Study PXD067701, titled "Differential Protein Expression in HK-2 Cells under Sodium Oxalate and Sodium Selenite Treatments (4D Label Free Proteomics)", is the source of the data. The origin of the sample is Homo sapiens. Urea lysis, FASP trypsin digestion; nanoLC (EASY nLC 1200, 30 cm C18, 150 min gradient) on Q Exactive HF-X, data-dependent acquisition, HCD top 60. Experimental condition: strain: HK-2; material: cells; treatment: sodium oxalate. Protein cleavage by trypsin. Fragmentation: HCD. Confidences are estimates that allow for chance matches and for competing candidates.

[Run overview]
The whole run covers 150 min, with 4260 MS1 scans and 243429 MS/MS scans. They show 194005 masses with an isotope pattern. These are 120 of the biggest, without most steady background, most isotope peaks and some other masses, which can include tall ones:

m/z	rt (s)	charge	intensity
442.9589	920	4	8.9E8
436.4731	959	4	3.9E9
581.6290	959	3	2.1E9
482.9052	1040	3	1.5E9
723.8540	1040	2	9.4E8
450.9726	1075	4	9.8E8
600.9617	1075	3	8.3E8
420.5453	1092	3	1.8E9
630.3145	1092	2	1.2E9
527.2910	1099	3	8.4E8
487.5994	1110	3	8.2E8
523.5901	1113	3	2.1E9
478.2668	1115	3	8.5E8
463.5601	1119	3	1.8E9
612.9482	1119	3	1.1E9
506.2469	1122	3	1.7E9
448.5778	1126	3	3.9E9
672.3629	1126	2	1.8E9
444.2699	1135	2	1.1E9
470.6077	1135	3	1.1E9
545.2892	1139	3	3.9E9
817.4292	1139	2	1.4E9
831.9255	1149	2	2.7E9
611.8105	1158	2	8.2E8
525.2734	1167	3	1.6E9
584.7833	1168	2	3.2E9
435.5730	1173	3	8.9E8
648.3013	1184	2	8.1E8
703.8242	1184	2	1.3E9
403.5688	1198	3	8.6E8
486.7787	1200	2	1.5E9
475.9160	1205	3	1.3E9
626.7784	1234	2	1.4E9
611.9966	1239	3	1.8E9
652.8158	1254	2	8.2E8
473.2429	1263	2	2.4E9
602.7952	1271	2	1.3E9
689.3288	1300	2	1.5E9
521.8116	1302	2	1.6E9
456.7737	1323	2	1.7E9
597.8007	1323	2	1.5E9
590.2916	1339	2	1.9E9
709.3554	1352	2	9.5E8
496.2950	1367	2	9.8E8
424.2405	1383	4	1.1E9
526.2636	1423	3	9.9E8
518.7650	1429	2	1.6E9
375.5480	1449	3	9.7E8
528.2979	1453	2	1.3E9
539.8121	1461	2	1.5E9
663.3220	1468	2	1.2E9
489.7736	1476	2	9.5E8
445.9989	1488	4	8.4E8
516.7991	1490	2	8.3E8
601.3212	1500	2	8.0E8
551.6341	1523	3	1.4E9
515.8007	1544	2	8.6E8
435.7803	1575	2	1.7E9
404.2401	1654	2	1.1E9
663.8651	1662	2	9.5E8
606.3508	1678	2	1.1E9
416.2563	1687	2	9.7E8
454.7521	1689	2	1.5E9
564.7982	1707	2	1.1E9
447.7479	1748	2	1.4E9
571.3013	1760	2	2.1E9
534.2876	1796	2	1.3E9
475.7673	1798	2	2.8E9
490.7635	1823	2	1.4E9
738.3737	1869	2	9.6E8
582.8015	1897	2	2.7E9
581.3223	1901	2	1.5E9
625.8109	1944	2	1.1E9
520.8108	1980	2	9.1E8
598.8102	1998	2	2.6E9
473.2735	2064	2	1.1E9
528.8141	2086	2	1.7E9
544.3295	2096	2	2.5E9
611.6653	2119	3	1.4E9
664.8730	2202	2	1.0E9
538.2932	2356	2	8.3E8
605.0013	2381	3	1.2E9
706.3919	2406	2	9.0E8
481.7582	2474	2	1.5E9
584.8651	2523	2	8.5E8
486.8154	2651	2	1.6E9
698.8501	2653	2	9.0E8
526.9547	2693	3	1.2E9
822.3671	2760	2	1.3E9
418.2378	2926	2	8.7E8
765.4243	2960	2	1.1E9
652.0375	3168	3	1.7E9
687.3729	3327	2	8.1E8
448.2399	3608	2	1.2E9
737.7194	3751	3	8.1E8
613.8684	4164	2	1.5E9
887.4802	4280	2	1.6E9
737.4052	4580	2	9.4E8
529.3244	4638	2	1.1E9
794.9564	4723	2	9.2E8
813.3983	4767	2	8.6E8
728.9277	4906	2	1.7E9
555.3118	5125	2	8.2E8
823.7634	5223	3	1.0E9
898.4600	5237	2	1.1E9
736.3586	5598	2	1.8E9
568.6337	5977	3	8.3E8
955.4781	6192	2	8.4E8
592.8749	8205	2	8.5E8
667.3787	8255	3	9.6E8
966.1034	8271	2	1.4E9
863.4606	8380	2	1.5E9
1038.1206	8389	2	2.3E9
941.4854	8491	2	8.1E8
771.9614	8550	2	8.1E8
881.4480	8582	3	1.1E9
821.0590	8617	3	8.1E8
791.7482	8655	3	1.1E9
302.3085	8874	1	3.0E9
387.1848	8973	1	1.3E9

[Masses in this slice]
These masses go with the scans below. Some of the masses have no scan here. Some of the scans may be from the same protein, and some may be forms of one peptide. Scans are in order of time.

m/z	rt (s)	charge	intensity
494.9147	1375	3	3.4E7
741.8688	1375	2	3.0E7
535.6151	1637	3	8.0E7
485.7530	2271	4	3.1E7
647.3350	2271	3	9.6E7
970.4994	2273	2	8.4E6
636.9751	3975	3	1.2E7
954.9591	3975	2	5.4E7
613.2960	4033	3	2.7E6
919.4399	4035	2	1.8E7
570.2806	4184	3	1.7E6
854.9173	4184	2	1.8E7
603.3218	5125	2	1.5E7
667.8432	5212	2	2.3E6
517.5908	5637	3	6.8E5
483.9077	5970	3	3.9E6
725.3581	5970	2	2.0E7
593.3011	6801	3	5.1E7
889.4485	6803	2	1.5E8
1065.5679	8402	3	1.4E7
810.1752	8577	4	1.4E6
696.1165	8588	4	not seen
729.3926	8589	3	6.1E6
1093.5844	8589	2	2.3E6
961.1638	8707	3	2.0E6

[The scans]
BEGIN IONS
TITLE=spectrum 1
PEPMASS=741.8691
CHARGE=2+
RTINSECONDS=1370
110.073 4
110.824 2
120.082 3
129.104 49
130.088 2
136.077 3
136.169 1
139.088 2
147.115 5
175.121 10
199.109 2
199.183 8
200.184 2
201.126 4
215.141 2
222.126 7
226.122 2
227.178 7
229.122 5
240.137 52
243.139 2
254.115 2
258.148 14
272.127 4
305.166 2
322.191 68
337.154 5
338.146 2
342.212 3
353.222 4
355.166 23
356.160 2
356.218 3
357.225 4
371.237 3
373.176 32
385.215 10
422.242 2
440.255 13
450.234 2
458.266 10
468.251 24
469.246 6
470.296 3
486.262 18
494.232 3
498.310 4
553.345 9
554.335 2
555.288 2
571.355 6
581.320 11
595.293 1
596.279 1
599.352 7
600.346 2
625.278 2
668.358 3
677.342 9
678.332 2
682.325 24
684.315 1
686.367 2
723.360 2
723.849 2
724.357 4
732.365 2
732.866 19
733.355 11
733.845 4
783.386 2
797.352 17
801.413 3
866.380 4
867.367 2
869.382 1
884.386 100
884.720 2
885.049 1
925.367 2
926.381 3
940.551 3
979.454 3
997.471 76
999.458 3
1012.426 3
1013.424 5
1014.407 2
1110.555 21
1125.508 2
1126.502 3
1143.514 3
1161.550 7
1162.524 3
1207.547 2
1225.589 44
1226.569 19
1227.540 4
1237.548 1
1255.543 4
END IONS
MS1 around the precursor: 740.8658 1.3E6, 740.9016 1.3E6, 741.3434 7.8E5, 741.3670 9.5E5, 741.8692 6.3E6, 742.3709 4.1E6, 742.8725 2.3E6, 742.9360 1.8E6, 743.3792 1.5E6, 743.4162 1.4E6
Fragment assignments:
ion	m/z
y1	175.12
y2	322.19
y6	682.33
y7	797.35
y8	884.39
y9	997.47
y10	1110.56
y11	1225.59
y12^2	677.34
b2	258.15
b3	373.18
b4	486.26
b5	599.35
b7	801.41
b11	1161.55
y2-NH3	305.17
y8-H2O	866.38
y8-NH3	867.37
y9-H2O	979.45
b2-H2O	240.14
b3-H2O	355.17
b4-H2O	468.25
a4	458.27
a5	571.36
prec-H2O^2	732.87
prec-NH3^2	733.36
int(II-CO)	199.18
int(IS)	201.13
int(II)	227.18
int(DI)	229.12
immonium F	120.08
Best candidate: EKDIISDTSGDFR
Reliability: 0.99

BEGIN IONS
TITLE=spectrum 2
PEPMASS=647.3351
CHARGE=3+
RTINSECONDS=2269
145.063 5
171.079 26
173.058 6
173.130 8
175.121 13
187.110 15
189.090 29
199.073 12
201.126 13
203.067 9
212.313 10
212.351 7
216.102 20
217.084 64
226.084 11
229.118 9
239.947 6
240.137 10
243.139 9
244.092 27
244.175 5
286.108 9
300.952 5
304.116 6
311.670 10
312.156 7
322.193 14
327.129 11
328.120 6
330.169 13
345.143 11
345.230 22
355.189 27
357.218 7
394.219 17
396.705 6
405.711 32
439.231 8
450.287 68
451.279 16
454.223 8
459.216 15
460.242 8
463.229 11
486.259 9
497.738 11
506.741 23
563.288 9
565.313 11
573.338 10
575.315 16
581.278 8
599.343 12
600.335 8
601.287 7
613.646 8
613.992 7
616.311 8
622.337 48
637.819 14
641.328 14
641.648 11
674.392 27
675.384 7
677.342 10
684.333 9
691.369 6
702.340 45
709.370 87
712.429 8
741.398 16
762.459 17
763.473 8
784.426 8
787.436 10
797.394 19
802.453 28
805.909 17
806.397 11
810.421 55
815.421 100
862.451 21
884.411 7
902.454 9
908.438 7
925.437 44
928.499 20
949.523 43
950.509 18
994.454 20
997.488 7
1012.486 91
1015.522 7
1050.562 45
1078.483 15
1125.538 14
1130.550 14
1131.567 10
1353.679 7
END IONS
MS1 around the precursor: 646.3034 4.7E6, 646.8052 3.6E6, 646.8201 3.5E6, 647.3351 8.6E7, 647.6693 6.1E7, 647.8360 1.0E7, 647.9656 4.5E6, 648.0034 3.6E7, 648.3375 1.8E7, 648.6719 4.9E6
Fragment assignments:
ion	m/z
y3	450.29
y4	565.31
y5	622.34
y5^2	311.67
y6	709.37
y6^2	355.19
y7	810.42
y7^2	405.71
y8	925.44
y8^2	463.23
y9	1012.49
y9^2	506.74
y10^2	563.29
y12	1353.68
y12^2	677.34
y13^2	741.40
y14^2	805.91
y15^2	862.45
y16^3	613.65
b2	217.08
b3	330.17
b4	459.22
b6	702.34
b7	815.42
b8	928.50
b9	1015.52
b10	1130.55
b11^2	616.31
y6-H2O	691.37
y7-H2O^2	396.71
y8-H2O^2	454.22
y9-H2O	994.45
y9-H2O^2	497.74
b2-H2O	199.07
b3-H2O	312.16
b6-H2O	684.33
b7-H2O	797.39
a2	189.09
prec-H2O^3	641.33
prec-NH3^3	641.65
int(SG)	145.06
int(GD)	173.06
int(IS-CO)	173.13
int(IS)	201.13
int(SD)	203.07
int(DL)	229.12
int(SDT-H2O)	286.11
int(SDT)	304.12
int(KDI)	357.22
int(DLEK)	486.26
Best candidate: TDLEKDIISDTSGDFRK
Reliability: 0.99

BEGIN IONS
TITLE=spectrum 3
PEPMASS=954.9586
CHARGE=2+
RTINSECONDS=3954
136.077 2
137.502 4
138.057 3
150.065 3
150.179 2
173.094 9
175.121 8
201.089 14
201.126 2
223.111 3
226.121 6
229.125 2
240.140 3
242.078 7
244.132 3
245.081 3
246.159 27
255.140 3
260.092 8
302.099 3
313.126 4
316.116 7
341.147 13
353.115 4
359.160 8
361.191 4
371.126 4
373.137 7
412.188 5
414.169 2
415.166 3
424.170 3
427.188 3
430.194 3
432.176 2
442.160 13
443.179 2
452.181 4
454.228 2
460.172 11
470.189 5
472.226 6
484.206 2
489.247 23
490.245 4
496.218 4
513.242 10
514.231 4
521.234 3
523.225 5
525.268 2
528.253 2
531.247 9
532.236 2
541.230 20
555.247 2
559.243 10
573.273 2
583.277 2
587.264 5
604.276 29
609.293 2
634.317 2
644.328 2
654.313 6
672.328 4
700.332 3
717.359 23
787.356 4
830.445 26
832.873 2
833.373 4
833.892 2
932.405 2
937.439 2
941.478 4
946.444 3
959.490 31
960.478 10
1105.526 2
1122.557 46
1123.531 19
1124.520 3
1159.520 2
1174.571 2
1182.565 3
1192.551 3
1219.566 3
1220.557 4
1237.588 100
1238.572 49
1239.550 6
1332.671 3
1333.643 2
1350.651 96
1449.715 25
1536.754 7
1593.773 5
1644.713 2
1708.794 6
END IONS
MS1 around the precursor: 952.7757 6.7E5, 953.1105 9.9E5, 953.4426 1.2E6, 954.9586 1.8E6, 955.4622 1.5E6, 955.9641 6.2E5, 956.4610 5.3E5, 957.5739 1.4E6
Fragment assignments:
ion	m/z
y1	175.12
y2	246.16
y3	361.19
y4	489.25
y5	604.28
y6	717.36
y7	830.45
y8	959.49
y9	1122.56
y10	1237.59
y11	1350.65
y13	1536.75
y14	1593.77
b2	201.09
b3	316.12
b4	373.14
b5	460.17
b6	559.24
b7	672.33
b8	787.36
b11	1192.55
y4-NH3	472.23
y6-NH3	700.33
y8-H2O	941.48
y9-NH3	1105.53
y10-H2O	1219.57
y10-NH3	1220.56
y11-H2O	1332.67
y11-NH3	1333.64
b5-H2O	442.16
b6-H2O	541.23
b7-H2O	654.31
b9-H2O	932.41
a2	173.09
a5	432.18
a6	531.25
a7	644.33
prec-NH3^2	946.44
int(GSV-H2O)	226.12
int(DGS-H2O)	242.08
int(GSV)	244.13
int(ED)	245.08
int(DGS)	260.09
int(EDG)	302.10
int(DGSV)	359.16
immonium Y	136.08
Best candidate: AEDGSVIDYELIDQDAR
Reliability: 0.99

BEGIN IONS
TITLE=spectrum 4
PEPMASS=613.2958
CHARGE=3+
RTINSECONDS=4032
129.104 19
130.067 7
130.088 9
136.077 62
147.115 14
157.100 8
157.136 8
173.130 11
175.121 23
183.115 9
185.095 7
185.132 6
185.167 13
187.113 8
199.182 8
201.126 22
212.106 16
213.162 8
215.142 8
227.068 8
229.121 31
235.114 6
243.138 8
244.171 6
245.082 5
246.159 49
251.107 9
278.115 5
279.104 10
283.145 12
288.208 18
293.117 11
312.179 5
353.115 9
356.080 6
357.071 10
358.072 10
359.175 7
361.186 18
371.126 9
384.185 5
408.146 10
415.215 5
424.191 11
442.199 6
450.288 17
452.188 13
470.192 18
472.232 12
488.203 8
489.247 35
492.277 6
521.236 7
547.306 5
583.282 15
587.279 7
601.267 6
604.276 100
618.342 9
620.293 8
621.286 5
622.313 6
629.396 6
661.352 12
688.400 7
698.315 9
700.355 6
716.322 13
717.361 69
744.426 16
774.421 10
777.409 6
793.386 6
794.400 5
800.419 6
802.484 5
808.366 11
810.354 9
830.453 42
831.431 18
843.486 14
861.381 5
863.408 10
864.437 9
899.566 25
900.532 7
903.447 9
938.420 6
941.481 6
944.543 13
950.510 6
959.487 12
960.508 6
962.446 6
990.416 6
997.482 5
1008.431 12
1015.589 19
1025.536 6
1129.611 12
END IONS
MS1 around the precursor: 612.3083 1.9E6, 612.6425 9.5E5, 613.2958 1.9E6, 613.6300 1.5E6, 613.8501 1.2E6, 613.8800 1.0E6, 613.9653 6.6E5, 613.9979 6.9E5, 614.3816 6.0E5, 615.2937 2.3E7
Compared with scan 3, this peptide measures about 71.04 Da lighter. The peaks in common include that scan's y1, y2, y3, y4, y5, y6, y7 and y8. Shifted by that mass: that scan's b3 to 245.08 (b2 here), b6 to 488.20 (b5 here), b8 to 716.32 (b7 here).
Fragment assignments:
ion	m/z
y1	175.12
y2	246.16
y3	361.19
y4	489.25
y5	604.28
y6	717.36
y7	830.45
y8	959.49
b2	245.08
b5	488.20
b7	716.32
b9	1008.43
y8-H2O	941.48
b2-H2O	227.07
b4-H2O	371.13
b5-H2O	470.19
b6-H2O	583.28
b7-H2O	698.32
b8-H2O	861.38
b9-H2O	990.42
int(VI-CO)	185.17
int(ID-CO)	201.13
int(VI)	213.16
int(EL-CO)	215.14
int(ID)	229.12
int(EL)	243.14
int(YE)	293.12
int(DYE)	408.15
immonium Y	136.08
Best candidate: EDGSVIDYELIDQDAR
Reliability: 0.99

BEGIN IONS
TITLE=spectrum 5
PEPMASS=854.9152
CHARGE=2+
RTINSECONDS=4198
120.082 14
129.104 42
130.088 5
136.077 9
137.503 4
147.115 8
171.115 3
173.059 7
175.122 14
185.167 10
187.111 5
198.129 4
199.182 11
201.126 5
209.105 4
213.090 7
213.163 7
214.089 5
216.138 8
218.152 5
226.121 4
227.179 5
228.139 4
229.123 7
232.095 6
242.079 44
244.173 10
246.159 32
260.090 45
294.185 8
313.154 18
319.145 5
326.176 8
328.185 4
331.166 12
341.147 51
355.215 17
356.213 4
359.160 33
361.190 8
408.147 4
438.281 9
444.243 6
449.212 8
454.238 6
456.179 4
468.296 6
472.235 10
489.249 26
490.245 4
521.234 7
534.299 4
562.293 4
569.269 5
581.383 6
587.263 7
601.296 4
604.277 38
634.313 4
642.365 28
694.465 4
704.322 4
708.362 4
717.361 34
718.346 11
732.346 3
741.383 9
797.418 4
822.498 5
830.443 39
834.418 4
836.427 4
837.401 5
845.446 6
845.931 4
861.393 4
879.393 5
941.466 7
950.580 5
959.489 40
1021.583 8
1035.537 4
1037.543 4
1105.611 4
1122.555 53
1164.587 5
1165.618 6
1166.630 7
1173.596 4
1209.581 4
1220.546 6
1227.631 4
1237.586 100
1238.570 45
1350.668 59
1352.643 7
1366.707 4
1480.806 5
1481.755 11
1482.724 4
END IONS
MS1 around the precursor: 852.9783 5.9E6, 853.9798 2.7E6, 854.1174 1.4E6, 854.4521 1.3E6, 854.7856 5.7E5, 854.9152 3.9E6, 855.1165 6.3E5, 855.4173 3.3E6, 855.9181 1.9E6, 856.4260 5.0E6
Compared with scan 4, the neutral mass is about 129.05 Da lighter. The peaks in common include that scan's y1, y2, y3, y4, y5, y6, y7 and y8. Moved by the same mass: that scan's b5 to 359.16 (b4 here), b9 to 879.39 (b8 here).
Fragment assignments:
ion	m/z
y1	175.12
y2	246.16
y3	361.19
y4	489.25
y5	604.28
y6	717.36
y7	830.44
y8	959.49
y9	1122.56
y10	1237.59
y11	1350.67
b2	173.06
b3	260.09
b4	359.16
b8	879.39
y8-H2O	941.47
y10-NH3	1220.55
b3-H2O	242.08
b4-H2O	341.15
b5-H2O	454.24
b6-H2O	569.27
a3	232.10
a4	331.17
int(VI-CO)	185.17
int(SV)	187.11
int(LI-CO)	199.18
int(ID-CO)	201.13
int(VI)	213.16
int(LI)	227.18
int(ID)	229.12
int(DYE)	408.15
int(IDYE)	521.23
immonium Y	136.08
Best candidate: DGSVIDYELIDQDAR
Reliability: 0.99

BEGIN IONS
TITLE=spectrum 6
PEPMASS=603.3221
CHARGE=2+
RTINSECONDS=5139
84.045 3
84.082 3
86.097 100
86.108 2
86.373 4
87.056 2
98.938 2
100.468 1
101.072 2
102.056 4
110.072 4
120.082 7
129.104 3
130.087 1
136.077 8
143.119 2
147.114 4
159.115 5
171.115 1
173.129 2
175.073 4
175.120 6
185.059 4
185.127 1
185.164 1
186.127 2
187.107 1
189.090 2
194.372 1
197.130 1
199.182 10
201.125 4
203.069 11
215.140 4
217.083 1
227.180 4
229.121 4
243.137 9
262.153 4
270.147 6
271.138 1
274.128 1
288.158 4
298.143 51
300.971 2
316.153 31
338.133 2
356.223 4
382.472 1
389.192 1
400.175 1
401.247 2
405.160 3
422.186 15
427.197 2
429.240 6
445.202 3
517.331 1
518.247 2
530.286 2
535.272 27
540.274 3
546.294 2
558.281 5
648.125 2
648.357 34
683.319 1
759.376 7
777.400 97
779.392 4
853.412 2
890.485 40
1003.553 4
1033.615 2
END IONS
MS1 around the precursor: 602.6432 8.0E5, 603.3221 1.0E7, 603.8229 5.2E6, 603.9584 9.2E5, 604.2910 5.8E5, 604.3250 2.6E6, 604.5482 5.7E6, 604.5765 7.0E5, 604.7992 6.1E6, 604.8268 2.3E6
Fragment assignments:
ion	m/z
y1	175.12
y2	262.15
y3	422.19
y4	535.27
y5	648.36
y6	777.40
y7	890.49
b2	203.07
b3	316.15
b4	429.24
b5	558.28
y3-NH3	405.16
y4-NH3	518.25
b2-H2O	185.06
b3-H2O	298.14
b5-H2O	540.27
a2	175.07
a3	288.16
a4	401.25
a5	530.29
int(SL-CO)	173.13
int(LI-CO)	199.18
int(SL)	201.13
int(IE-CO)	215.14
int(LI)	227.18
int(IE)	243.14
int(LIE)	356.22
immonium E-H2O	84.05
immonium L/I	86.10
immonium E	102.06
Best candidate: DSLIEIIC(+57.02)SR
Reliability: 0.99

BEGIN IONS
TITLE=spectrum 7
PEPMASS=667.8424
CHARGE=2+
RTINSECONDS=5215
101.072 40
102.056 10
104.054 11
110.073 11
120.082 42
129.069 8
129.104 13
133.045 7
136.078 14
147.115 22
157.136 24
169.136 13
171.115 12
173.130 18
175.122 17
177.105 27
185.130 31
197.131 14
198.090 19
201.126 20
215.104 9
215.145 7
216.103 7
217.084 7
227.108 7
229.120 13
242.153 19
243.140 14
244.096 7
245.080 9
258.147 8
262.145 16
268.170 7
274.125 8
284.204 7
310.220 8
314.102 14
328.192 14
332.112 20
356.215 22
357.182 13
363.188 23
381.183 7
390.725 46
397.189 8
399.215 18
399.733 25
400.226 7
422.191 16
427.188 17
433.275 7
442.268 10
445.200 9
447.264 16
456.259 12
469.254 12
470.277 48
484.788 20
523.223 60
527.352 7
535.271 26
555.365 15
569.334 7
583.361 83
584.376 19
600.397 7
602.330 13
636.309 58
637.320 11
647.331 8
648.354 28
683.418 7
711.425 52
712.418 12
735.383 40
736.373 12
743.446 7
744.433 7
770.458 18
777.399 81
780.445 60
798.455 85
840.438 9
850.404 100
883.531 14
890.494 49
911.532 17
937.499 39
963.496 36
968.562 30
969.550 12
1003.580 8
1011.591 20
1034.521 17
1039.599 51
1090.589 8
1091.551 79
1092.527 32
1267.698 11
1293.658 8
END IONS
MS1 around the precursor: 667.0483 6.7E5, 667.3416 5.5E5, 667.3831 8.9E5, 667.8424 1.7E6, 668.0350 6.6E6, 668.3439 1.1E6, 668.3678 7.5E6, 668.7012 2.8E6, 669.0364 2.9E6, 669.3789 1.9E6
Compared with scan 6, this peptide measures about 129.04 Da heavier. Shared peaks include scan 6's y1, y3, y4, y5, y6 and y7. Moved by the same mass: that scan's b2 to 332.11 (b3 here), b3 to 445.20 (b4 here).
Fragment assignments:
ion	m/z
y1	175.12
y3	422.19
y4	535.27
y5	648.35
y6	777.40
y7	890.49
y8	1003.58
y9	1090.59
b2	245.08
b3	332.11
b4	445.20
b3-H2O	314.10
b4-H2O	427.19
a1	102.06
a2	217.08
immonium C(cam)	133.05
Best candidate: EDSLIEIIC(+57.02)SR
Reliability: 0.90

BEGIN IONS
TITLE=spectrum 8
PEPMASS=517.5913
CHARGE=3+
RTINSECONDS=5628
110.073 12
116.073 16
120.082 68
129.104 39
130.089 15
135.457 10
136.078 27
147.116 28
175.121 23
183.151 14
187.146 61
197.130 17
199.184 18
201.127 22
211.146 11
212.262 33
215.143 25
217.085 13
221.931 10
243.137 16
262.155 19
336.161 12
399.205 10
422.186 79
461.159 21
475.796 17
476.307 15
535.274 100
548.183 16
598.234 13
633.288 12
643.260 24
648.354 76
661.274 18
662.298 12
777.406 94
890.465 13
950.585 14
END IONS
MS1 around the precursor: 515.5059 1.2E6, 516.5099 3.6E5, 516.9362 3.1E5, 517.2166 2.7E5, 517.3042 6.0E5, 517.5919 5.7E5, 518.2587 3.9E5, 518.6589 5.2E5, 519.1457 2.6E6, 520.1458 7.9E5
Relative to scan 7, this peptide measures about 216.08 Da heavier. Shared peaks include scan 7's y1, y3, y4, y5 and y6. Moved by the same mass: scan 7's b2 to 461.16 (b4 here), b3 to 548.18 (b5 here), b4 to 661.27 (b6 here).
Fragment assignments:
ion	m/z
y1	175.12
y2	262.16
y3	422.19
y4	535.27
y5	648.35
y6	777.41
y7	890.47
b2	217.09
b4	461.16
b5	548.18
b6	661.27
b6-H2O	643.26
int(SL)	201.13
int(IE-CO)	215.14
int(IE)	243.14
Best candidate: TDEDSLIEIIC(+57.02)SR
Reliability: 0.99

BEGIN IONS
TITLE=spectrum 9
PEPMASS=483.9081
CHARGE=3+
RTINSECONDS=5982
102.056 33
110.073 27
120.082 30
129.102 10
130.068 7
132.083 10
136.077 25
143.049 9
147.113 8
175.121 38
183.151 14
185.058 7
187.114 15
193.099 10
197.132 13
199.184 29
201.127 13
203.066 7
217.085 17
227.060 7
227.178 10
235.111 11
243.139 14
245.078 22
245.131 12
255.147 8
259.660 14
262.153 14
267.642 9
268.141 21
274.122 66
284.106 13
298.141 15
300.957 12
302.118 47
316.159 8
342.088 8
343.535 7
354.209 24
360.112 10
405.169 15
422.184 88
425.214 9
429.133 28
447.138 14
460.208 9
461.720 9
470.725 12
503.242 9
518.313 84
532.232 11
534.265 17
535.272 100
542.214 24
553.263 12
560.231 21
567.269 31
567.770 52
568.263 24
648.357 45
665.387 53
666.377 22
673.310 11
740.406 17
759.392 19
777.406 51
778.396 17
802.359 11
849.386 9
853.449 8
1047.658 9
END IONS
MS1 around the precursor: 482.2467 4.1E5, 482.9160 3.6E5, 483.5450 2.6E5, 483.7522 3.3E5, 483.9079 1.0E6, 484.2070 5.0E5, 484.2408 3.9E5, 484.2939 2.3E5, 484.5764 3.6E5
Against scan 8, this peptide measures about 101.05 Da lighter. The peaks in common include that scan's y1, y2, y3, y4, y5 and y6. Shifted by that mass: scan 8's b4 to 360.11 (b3 here), b5 to 447.14 (b4 here), b6 to 560.23 (b5 here).
Fragment assignments:
ion	m/z
y1	175.12
y2	262.15
y3	422.18
y4	535.27
y4^2	268.14
y5	648.36
y6	777.41
b2	245.08
b3	360.11
b4	447.14
b5	560.23
b6	673.31
b7	802.36
y2-NH3	245.13
y5-NH3^2	316.16
y6-H2O	759.39
b3-H2O	342.09
b4-H2O	429.13
b5-H2O	542.21
a2	217.09
a5	532.23
immonium E	102.06
Best candidate: DEDSLIEIIC(+57.02)SR
Reliability: 0.99

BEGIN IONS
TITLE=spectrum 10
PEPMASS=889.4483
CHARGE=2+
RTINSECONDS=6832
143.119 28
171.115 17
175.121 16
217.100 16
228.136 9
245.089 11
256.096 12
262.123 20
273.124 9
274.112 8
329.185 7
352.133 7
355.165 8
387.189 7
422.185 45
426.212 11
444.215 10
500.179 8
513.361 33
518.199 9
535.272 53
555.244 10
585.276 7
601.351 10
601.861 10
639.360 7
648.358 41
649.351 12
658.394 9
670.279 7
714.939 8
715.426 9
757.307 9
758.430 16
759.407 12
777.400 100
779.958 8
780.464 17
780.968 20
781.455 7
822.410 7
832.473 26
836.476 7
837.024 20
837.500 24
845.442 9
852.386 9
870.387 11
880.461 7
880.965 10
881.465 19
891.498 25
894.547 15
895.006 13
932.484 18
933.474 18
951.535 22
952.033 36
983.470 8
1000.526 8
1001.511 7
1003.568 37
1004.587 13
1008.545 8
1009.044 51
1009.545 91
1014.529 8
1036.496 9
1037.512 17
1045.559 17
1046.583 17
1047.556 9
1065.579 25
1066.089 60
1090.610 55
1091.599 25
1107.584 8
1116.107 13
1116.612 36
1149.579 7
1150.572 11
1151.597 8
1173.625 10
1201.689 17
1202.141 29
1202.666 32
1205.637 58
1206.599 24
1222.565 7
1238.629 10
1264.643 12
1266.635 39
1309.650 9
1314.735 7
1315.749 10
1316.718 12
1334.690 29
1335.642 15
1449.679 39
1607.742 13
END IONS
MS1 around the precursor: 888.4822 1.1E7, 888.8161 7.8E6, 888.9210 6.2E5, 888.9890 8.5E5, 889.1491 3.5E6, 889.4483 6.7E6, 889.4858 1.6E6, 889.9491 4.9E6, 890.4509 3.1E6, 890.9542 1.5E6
Compared with scan 8, the neutral mass is about 227.13 Da heavier. Shared peaks include scan 8's y1, y3, y4, y5 and y6. Moved by the same mass: that scan's b2 to 444.22 (b5 here).
Fragment assignments:
ion	m/z
y1	175.12
y3	422.19
y4	535.27
y5	648.36
y6	777.40
y8	1003.57
y9	1090.61
y10	1205.64
y11	1334.69
b2	171.12
b3	228.14
b4	329.19
b5	444.22
b6-H2O	555.24
b7-H2O	670.28
b8-H2O	757.31
b9-H2O	870.39
b10-H2O	983.47
a2	143.12
int(LGTD)	387.19
Best candidate: GLGTDEDSLIEIIC(+57.02)SR
Reliability: 0.99

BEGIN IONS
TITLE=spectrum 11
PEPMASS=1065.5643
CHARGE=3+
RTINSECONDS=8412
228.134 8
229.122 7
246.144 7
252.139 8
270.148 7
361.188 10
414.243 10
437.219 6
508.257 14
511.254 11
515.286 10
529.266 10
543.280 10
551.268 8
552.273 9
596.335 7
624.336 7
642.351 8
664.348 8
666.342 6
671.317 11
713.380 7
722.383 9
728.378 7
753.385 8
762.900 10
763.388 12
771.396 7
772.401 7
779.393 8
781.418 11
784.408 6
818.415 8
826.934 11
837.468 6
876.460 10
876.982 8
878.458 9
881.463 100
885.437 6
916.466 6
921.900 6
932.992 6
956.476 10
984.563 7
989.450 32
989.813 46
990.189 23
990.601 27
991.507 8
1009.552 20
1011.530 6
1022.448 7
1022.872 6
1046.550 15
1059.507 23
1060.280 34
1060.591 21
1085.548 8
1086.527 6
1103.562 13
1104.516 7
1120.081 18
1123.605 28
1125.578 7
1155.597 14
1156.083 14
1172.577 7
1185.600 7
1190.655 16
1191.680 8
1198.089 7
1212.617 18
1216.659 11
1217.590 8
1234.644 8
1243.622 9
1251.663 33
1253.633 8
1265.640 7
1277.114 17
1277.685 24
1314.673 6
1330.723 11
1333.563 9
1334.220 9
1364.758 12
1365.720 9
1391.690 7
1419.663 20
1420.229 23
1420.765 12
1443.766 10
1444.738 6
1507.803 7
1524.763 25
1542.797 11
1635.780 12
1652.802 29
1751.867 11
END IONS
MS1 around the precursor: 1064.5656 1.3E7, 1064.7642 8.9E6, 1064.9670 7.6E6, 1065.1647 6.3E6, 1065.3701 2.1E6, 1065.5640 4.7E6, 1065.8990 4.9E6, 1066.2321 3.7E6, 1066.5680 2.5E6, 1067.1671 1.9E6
Fragment assignments:
ion	m/z
y3	361.19
y4	508.26
y5	671.32
y6	784.41
y7	881.46
y8	1009.55
y9	1123.61
y10	1251.66
y11	1364.76
y12	1524.76
y12^2	762.90
y13	1652.80
y14	1751.87
y14^2	876.46
y15^2	932.99
y17^2	1046.55
y18^2	1120.08
y19^2	1155.60
y20^2	1212.62
b2	229.12
b4	414.24
b5	529.27
b6	642.35
b7	771.40
b8	885.44
b9	956.48
b10	1103.56
b10^2	552.27
b13	1443.77
b13^2	722.38
b14	1542.80
y10-NH3	1234.64
y13-NH3	1635.78
y13-NH3^2	818.42
b5-H2O	511.25
b6-H2O	624.34
b7-H2O	753.39
b10-H2O	1085.55
b10-NH3	1086.53
b10-H2O^2	543.28
b13-H2O^2	713.38
b14-NH3^2	763.39
b15-H2O^2	826.93
b25-NH3^2	1444.74
int(LN)	228.13
Best candidate: EVKGDLENAFLNLVQC(+57.02)IQNKPLYFADR
Reliability: 0.99

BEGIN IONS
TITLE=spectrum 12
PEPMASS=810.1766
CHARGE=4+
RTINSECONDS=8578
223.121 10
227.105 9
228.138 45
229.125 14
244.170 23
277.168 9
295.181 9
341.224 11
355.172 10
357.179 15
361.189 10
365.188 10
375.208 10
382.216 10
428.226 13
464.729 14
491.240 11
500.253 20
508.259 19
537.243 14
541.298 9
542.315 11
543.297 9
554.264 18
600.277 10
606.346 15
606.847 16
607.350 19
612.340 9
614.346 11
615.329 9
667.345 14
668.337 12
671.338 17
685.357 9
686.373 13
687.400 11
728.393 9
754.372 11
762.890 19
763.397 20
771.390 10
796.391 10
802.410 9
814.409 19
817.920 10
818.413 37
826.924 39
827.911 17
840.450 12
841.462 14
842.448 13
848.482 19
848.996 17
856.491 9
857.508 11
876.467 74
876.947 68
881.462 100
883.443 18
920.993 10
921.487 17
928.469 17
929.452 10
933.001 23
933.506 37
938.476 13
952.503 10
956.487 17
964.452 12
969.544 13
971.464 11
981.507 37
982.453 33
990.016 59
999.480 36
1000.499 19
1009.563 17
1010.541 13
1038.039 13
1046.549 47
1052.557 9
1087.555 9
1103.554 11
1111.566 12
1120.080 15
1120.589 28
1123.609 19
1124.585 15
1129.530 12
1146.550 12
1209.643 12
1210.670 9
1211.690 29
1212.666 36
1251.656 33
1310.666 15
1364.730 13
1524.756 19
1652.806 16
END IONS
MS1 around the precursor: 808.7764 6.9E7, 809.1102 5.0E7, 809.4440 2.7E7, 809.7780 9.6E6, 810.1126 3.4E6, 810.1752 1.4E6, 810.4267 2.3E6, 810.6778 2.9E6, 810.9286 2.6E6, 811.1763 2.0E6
Relative to scan 11, the neutral mass is about 43.01 Da heavier. Shared peaks include that scan's y11, y12, y12^2, y13, y14^2, y15^2, y17^2 and y18^2. Shifted by that mass: scan 11's b6 to 685.36, b7 to 814.41, b9 to 999.48, b10 to 1146.55.
Fragment assignments:
ion	m/z
y3	361.19
y4	508.26
y7	881.46
y8	1009.56
y9	1123.61
y9^3	375.21
y10	1251.66
y11	1364.73
y12	1524.76
y12^2	762.89
y13	1652.81
y13^2	826.92
y14^2	876.47
y15^2	933.00
y16^2	990.02
y17^2	1046.55
y18^2	1120.08
b4^2	229.13
b6	685.36
b7	814.41
b8^2	464.73
b9	999.48
b9^2	500.25
b10	1146.55
y12-NH3^2	754.37
y13-H2O^2	817.92
y13-NH3^2	818.41
y16-NH3^2	981.51
y17-NH3^2	1038.04
y18-NH3^2	1111.57
b3-H2O	382.22
b5-H2O	554.26
b6-H2O	667.35
b6-NH3	668.34
b7-H2O	796.39
b9-NH3	982.45
b9-H2O^2	491.24
b10-NH3	1129.53
b16-H2O^2	928.47
int(LN)	228.14
int(LEN)	357.18
y12^2 M+1	763.40
y15^2 M+1	933.51
y18^2 M+1	1120.59
Best candidate: EVK(+43.01)GDLENAFLNLVQC(+57.02)IQNKPLYFADR
Reliability: 0.80

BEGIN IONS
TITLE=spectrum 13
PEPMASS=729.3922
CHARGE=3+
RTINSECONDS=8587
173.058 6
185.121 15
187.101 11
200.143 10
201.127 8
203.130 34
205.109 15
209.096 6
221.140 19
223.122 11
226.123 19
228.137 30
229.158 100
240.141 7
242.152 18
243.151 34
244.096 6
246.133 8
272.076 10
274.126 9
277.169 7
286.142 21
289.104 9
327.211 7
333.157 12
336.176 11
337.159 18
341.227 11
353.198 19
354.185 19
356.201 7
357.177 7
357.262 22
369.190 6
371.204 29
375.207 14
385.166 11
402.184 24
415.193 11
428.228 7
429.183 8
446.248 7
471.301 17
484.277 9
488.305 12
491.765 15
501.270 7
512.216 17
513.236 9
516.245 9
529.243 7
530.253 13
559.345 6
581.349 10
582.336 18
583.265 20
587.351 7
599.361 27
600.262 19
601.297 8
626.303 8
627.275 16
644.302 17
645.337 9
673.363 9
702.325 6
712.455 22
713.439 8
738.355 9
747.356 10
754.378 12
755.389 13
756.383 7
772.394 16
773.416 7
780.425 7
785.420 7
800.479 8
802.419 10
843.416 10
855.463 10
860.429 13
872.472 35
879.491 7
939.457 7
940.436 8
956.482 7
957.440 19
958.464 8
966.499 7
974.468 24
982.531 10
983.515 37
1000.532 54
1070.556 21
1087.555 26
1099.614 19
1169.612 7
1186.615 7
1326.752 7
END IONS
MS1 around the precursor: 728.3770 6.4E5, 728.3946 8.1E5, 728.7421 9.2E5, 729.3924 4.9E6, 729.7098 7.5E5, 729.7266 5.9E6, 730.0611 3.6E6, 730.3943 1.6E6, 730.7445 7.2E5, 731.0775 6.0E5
Fragment assignments:
ion	m/z
y2	229.16
y4	471.30
y5	599.36
y6	712.46
y7	872.47
y8	1000.53
y9	1099.61
y11	1326.75
b2	173.06
b3	286.14
b4	415.19
b6	600.26
b8	860.43
b9	974.47
b10	1087.56
b11	1186.62
y5-NH3	582.34
y7-NH3	855.46
y7-NH3^2	428.23
y8-NH3	983.52
y13-NH3^2	785.42
b9-NH3	957.44
b11-NH3	1169.61
int(NAF)	333.16
int(FLN)	375.21
int(QC(+57.02)I)	402.18
int(NAFL)	446.25
Best candidate: GDLENAFLNLVQC(+57.02)IQNKPL
Reliability: 0.99

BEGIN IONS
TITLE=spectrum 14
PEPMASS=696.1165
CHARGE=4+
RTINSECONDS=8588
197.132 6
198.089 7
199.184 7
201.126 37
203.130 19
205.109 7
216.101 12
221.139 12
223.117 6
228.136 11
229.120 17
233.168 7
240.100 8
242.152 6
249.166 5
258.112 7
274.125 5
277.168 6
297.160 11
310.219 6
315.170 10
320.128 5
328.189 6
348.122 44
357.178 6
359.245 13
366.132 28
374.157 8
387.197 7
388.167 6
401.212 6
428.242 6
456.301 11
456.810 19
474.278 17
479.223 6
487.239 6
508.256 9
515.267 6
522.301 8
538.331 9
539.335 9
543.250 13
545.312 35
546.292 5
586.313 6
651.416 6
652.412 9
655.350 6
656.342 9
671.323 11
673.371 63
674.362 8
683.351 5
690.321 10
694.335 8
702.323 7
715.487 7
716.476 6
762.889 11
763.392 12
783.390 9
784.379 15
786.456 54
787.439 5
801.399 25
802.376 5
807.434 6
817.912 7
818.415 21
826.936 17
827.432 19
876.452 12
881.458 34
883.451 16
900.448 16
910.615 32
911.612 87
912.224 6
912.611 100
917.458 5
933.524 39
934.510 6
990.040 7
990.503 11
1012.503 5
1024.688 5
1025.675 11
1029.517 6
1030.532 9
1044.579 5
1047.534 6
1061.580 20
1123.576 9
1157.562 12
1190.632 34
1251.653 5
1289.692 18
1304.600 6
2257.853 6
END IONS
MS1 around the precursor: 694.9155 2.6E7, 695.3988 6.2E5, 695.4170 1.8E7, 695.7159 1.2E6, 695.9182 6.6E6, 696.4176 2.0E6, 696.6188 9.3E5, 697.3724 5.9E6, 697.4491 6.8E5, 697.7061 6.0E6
Relative to scan 11, the neutral mass is about 413.23 Da lighter. Recurring here: that scan's y4, y5, y7, y10, y12^2 and y14^2. Moved by the same mass: that scan's b6 to 229.12 (b2 here), b9 to 543.25 (b5 here), b10 to 690.32 (b6 here), b13 to 1030.53 (b9 here).
Fragment assignments:
ion	m/z
y4	508.26
y5	671.32
y7	881.46
y9	1123.58
y10	1251.65
y12^2	762.89
y13^2	826.94
y14^2	876.45
b2	229.12
b5	543.25
b6	690.32
b8	917.46
b9	1030.53
y11-NH3^2	674.36
y13-H2O^2	817.91
y13-NH3^2	818.42
b9-H2O	1012.50
b17-H2O^2	990.50
b18-NH3^2	1047.53
a2	201.13
y12^2 M+1	763.39
y13^2 M+1	827.43
Best candidate: DLENAFLNLVQC(+57.02)IQNKPLYFADR
Reliability: 0.90

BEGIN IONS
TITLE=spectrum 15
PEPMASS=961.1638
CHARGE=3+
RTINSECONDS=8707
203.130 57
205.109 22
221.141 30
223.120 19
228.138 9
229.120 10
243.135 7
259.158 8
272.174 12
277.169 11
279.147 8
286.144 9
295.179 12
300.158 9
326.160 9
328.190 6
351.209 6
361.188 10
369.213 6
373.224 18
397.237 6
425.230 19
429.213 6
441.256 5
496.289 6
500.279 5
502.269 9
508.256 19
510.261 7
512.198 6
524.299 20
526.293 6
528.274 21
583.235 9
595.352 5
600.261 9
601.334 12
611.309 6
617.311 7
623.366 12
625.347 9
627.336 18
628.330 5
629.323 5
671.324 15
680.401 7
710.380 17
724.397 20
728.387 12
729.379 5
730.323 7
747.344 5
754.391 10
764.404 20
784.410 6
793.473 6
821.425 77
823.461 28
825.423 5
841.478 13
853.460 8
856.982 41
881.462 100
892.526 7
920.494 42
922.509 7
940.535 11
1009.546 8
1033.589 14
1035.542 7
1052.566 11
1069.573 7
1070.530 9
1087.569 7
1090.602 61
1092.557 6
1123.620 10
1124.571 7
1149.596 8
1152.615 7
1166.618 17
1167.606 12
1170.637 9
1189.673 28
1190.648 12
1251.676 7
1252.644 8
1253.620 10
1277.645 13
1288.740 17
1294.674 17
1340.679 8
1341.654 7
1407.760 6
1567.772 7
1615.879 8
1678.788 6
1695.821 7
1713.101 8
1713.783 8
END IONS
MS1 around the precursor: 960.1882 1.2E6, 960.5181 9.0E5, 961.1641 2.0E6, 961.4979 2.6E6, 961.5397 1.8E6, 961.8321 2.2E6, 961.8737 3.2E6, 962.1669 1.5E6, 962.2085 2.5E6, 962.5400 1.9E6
Compared with scan 14, this peptide measures about 100.03 Da heavier. The peaks in common include that scan's y4, y5 and y7.
Fragment assignments:
ion	m/z
y3	361.19
y4	508.26
y5	671.32
y6	784.41
y7	881.46
y8	1052.57
y9	1166.62
y10	1294.67
y11	1407.76
b3	286.14
b7	747.34
b10	1087.57
y8-NH3	1035.54
y9-NH3	1149.60
y10-NH3	1277.65
b7-NH3	730.32
b10-NH3	1070.53
b21-NH3^2	1252.64
Best candidate: GDLENAFLNLVQC(+57.02)IQNK(+43.01)PLYFADR
Reliability: 0.90

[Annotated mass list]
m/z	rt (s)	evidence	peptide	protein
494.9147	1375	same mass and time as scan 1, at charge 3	EKDIISDTSGDFR	ANXA2 (or a close relative)
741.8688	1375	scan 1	EKDIISDTSGDFR	ANXA2 (or a close relative)
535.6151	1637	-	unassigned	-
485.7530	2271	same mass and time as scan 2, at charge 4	TDLEKDIISDTSGDFRK	ANXA2 (or a close relative)
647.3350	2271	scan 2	TDLEKDIISDTSGDFRK	ANXA2 (or a close relative)
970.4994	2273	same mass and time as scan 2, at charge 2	TDLEKDIISDTSGDFRK	ANXA2 (or a close relative)
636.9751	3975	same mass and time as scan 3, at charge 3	AEDGSVIDYELIDQDAR	ANXA2
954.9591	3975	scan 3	AEDGSVIDYELIDQDAR	ANXA2
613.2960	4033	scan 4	EDGSVIDYELIDQDAR	ANXA2
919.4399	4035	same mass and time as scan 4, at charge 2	EDGSVIDYELIDQDAR	ANXA2
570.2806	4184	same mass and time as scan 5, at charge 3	DGSVIDYELIDQDAR	ANXA2
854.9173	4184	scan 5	DGSVIDYELIDQDAR	ANXA2
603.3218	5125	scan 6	DSLIEIIC(+57.02)SR	ANXA2 (or a close relative)
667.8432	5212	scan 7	EDSLIEIIC(+57.02)SR	ANXA2 (or a close relative)
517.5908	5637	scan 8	TDEDSLIEIIC(+57.02)SR	ANXA2 (or a close relative)
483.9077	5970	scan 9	DEDSLIEIIC(+57.02)SR	ANXA2 (or a close relative)
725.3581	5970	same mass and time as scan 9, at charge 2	DEDSLIEIIC(+57.02)SR	ANXA2 (or a close relative)
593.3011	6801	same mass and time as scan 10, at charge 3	GLGTDEDSLIEIIC(+57.02)SR	ANXA2 (or a close relative)
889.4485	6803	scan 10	GLGTDEDSLIEIIC(+57.02)SR	ANXA2 (or a close relative)
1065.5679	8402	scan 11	EVKGDLENAFLNLVQC(+57.02)IQNKPLYFADR	ANXA2
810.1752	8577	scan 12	EVK(+43.01)GDLENAFLNLVQC(+57.02)IQNKPLYFADR (uncertain)	ANXA2, if the peptide is right
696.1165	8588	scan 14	DLENAFLNLVQC(+57.02)IQNKPLYFADR	ANXA2
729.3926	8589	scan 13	GDLENAFLNLVQC(+57.02)IQNKPL	ANXA2
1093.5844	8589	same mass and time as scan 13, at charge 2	GDLENAFLNLVQC(+57.02)IQNKPL	ANXA2
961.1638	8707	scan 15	GDLENAFLNLVQC(+57.02)IQNK(+43.01)PLYFADR	ANXA2

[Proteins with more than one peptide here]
- Scans 1, 2, 3, 4, 5, 6, 7, 8, 9, 10, 11, 13, 14 and 15: 14 peptides of Annexin A2 (ANXA2, P07355). These scans cover residues 120-135, 153-169, 180-196 and 247-273 of its 339 residues. 7 of the peptides could also come from a close relative. Scan 12 may belong here too.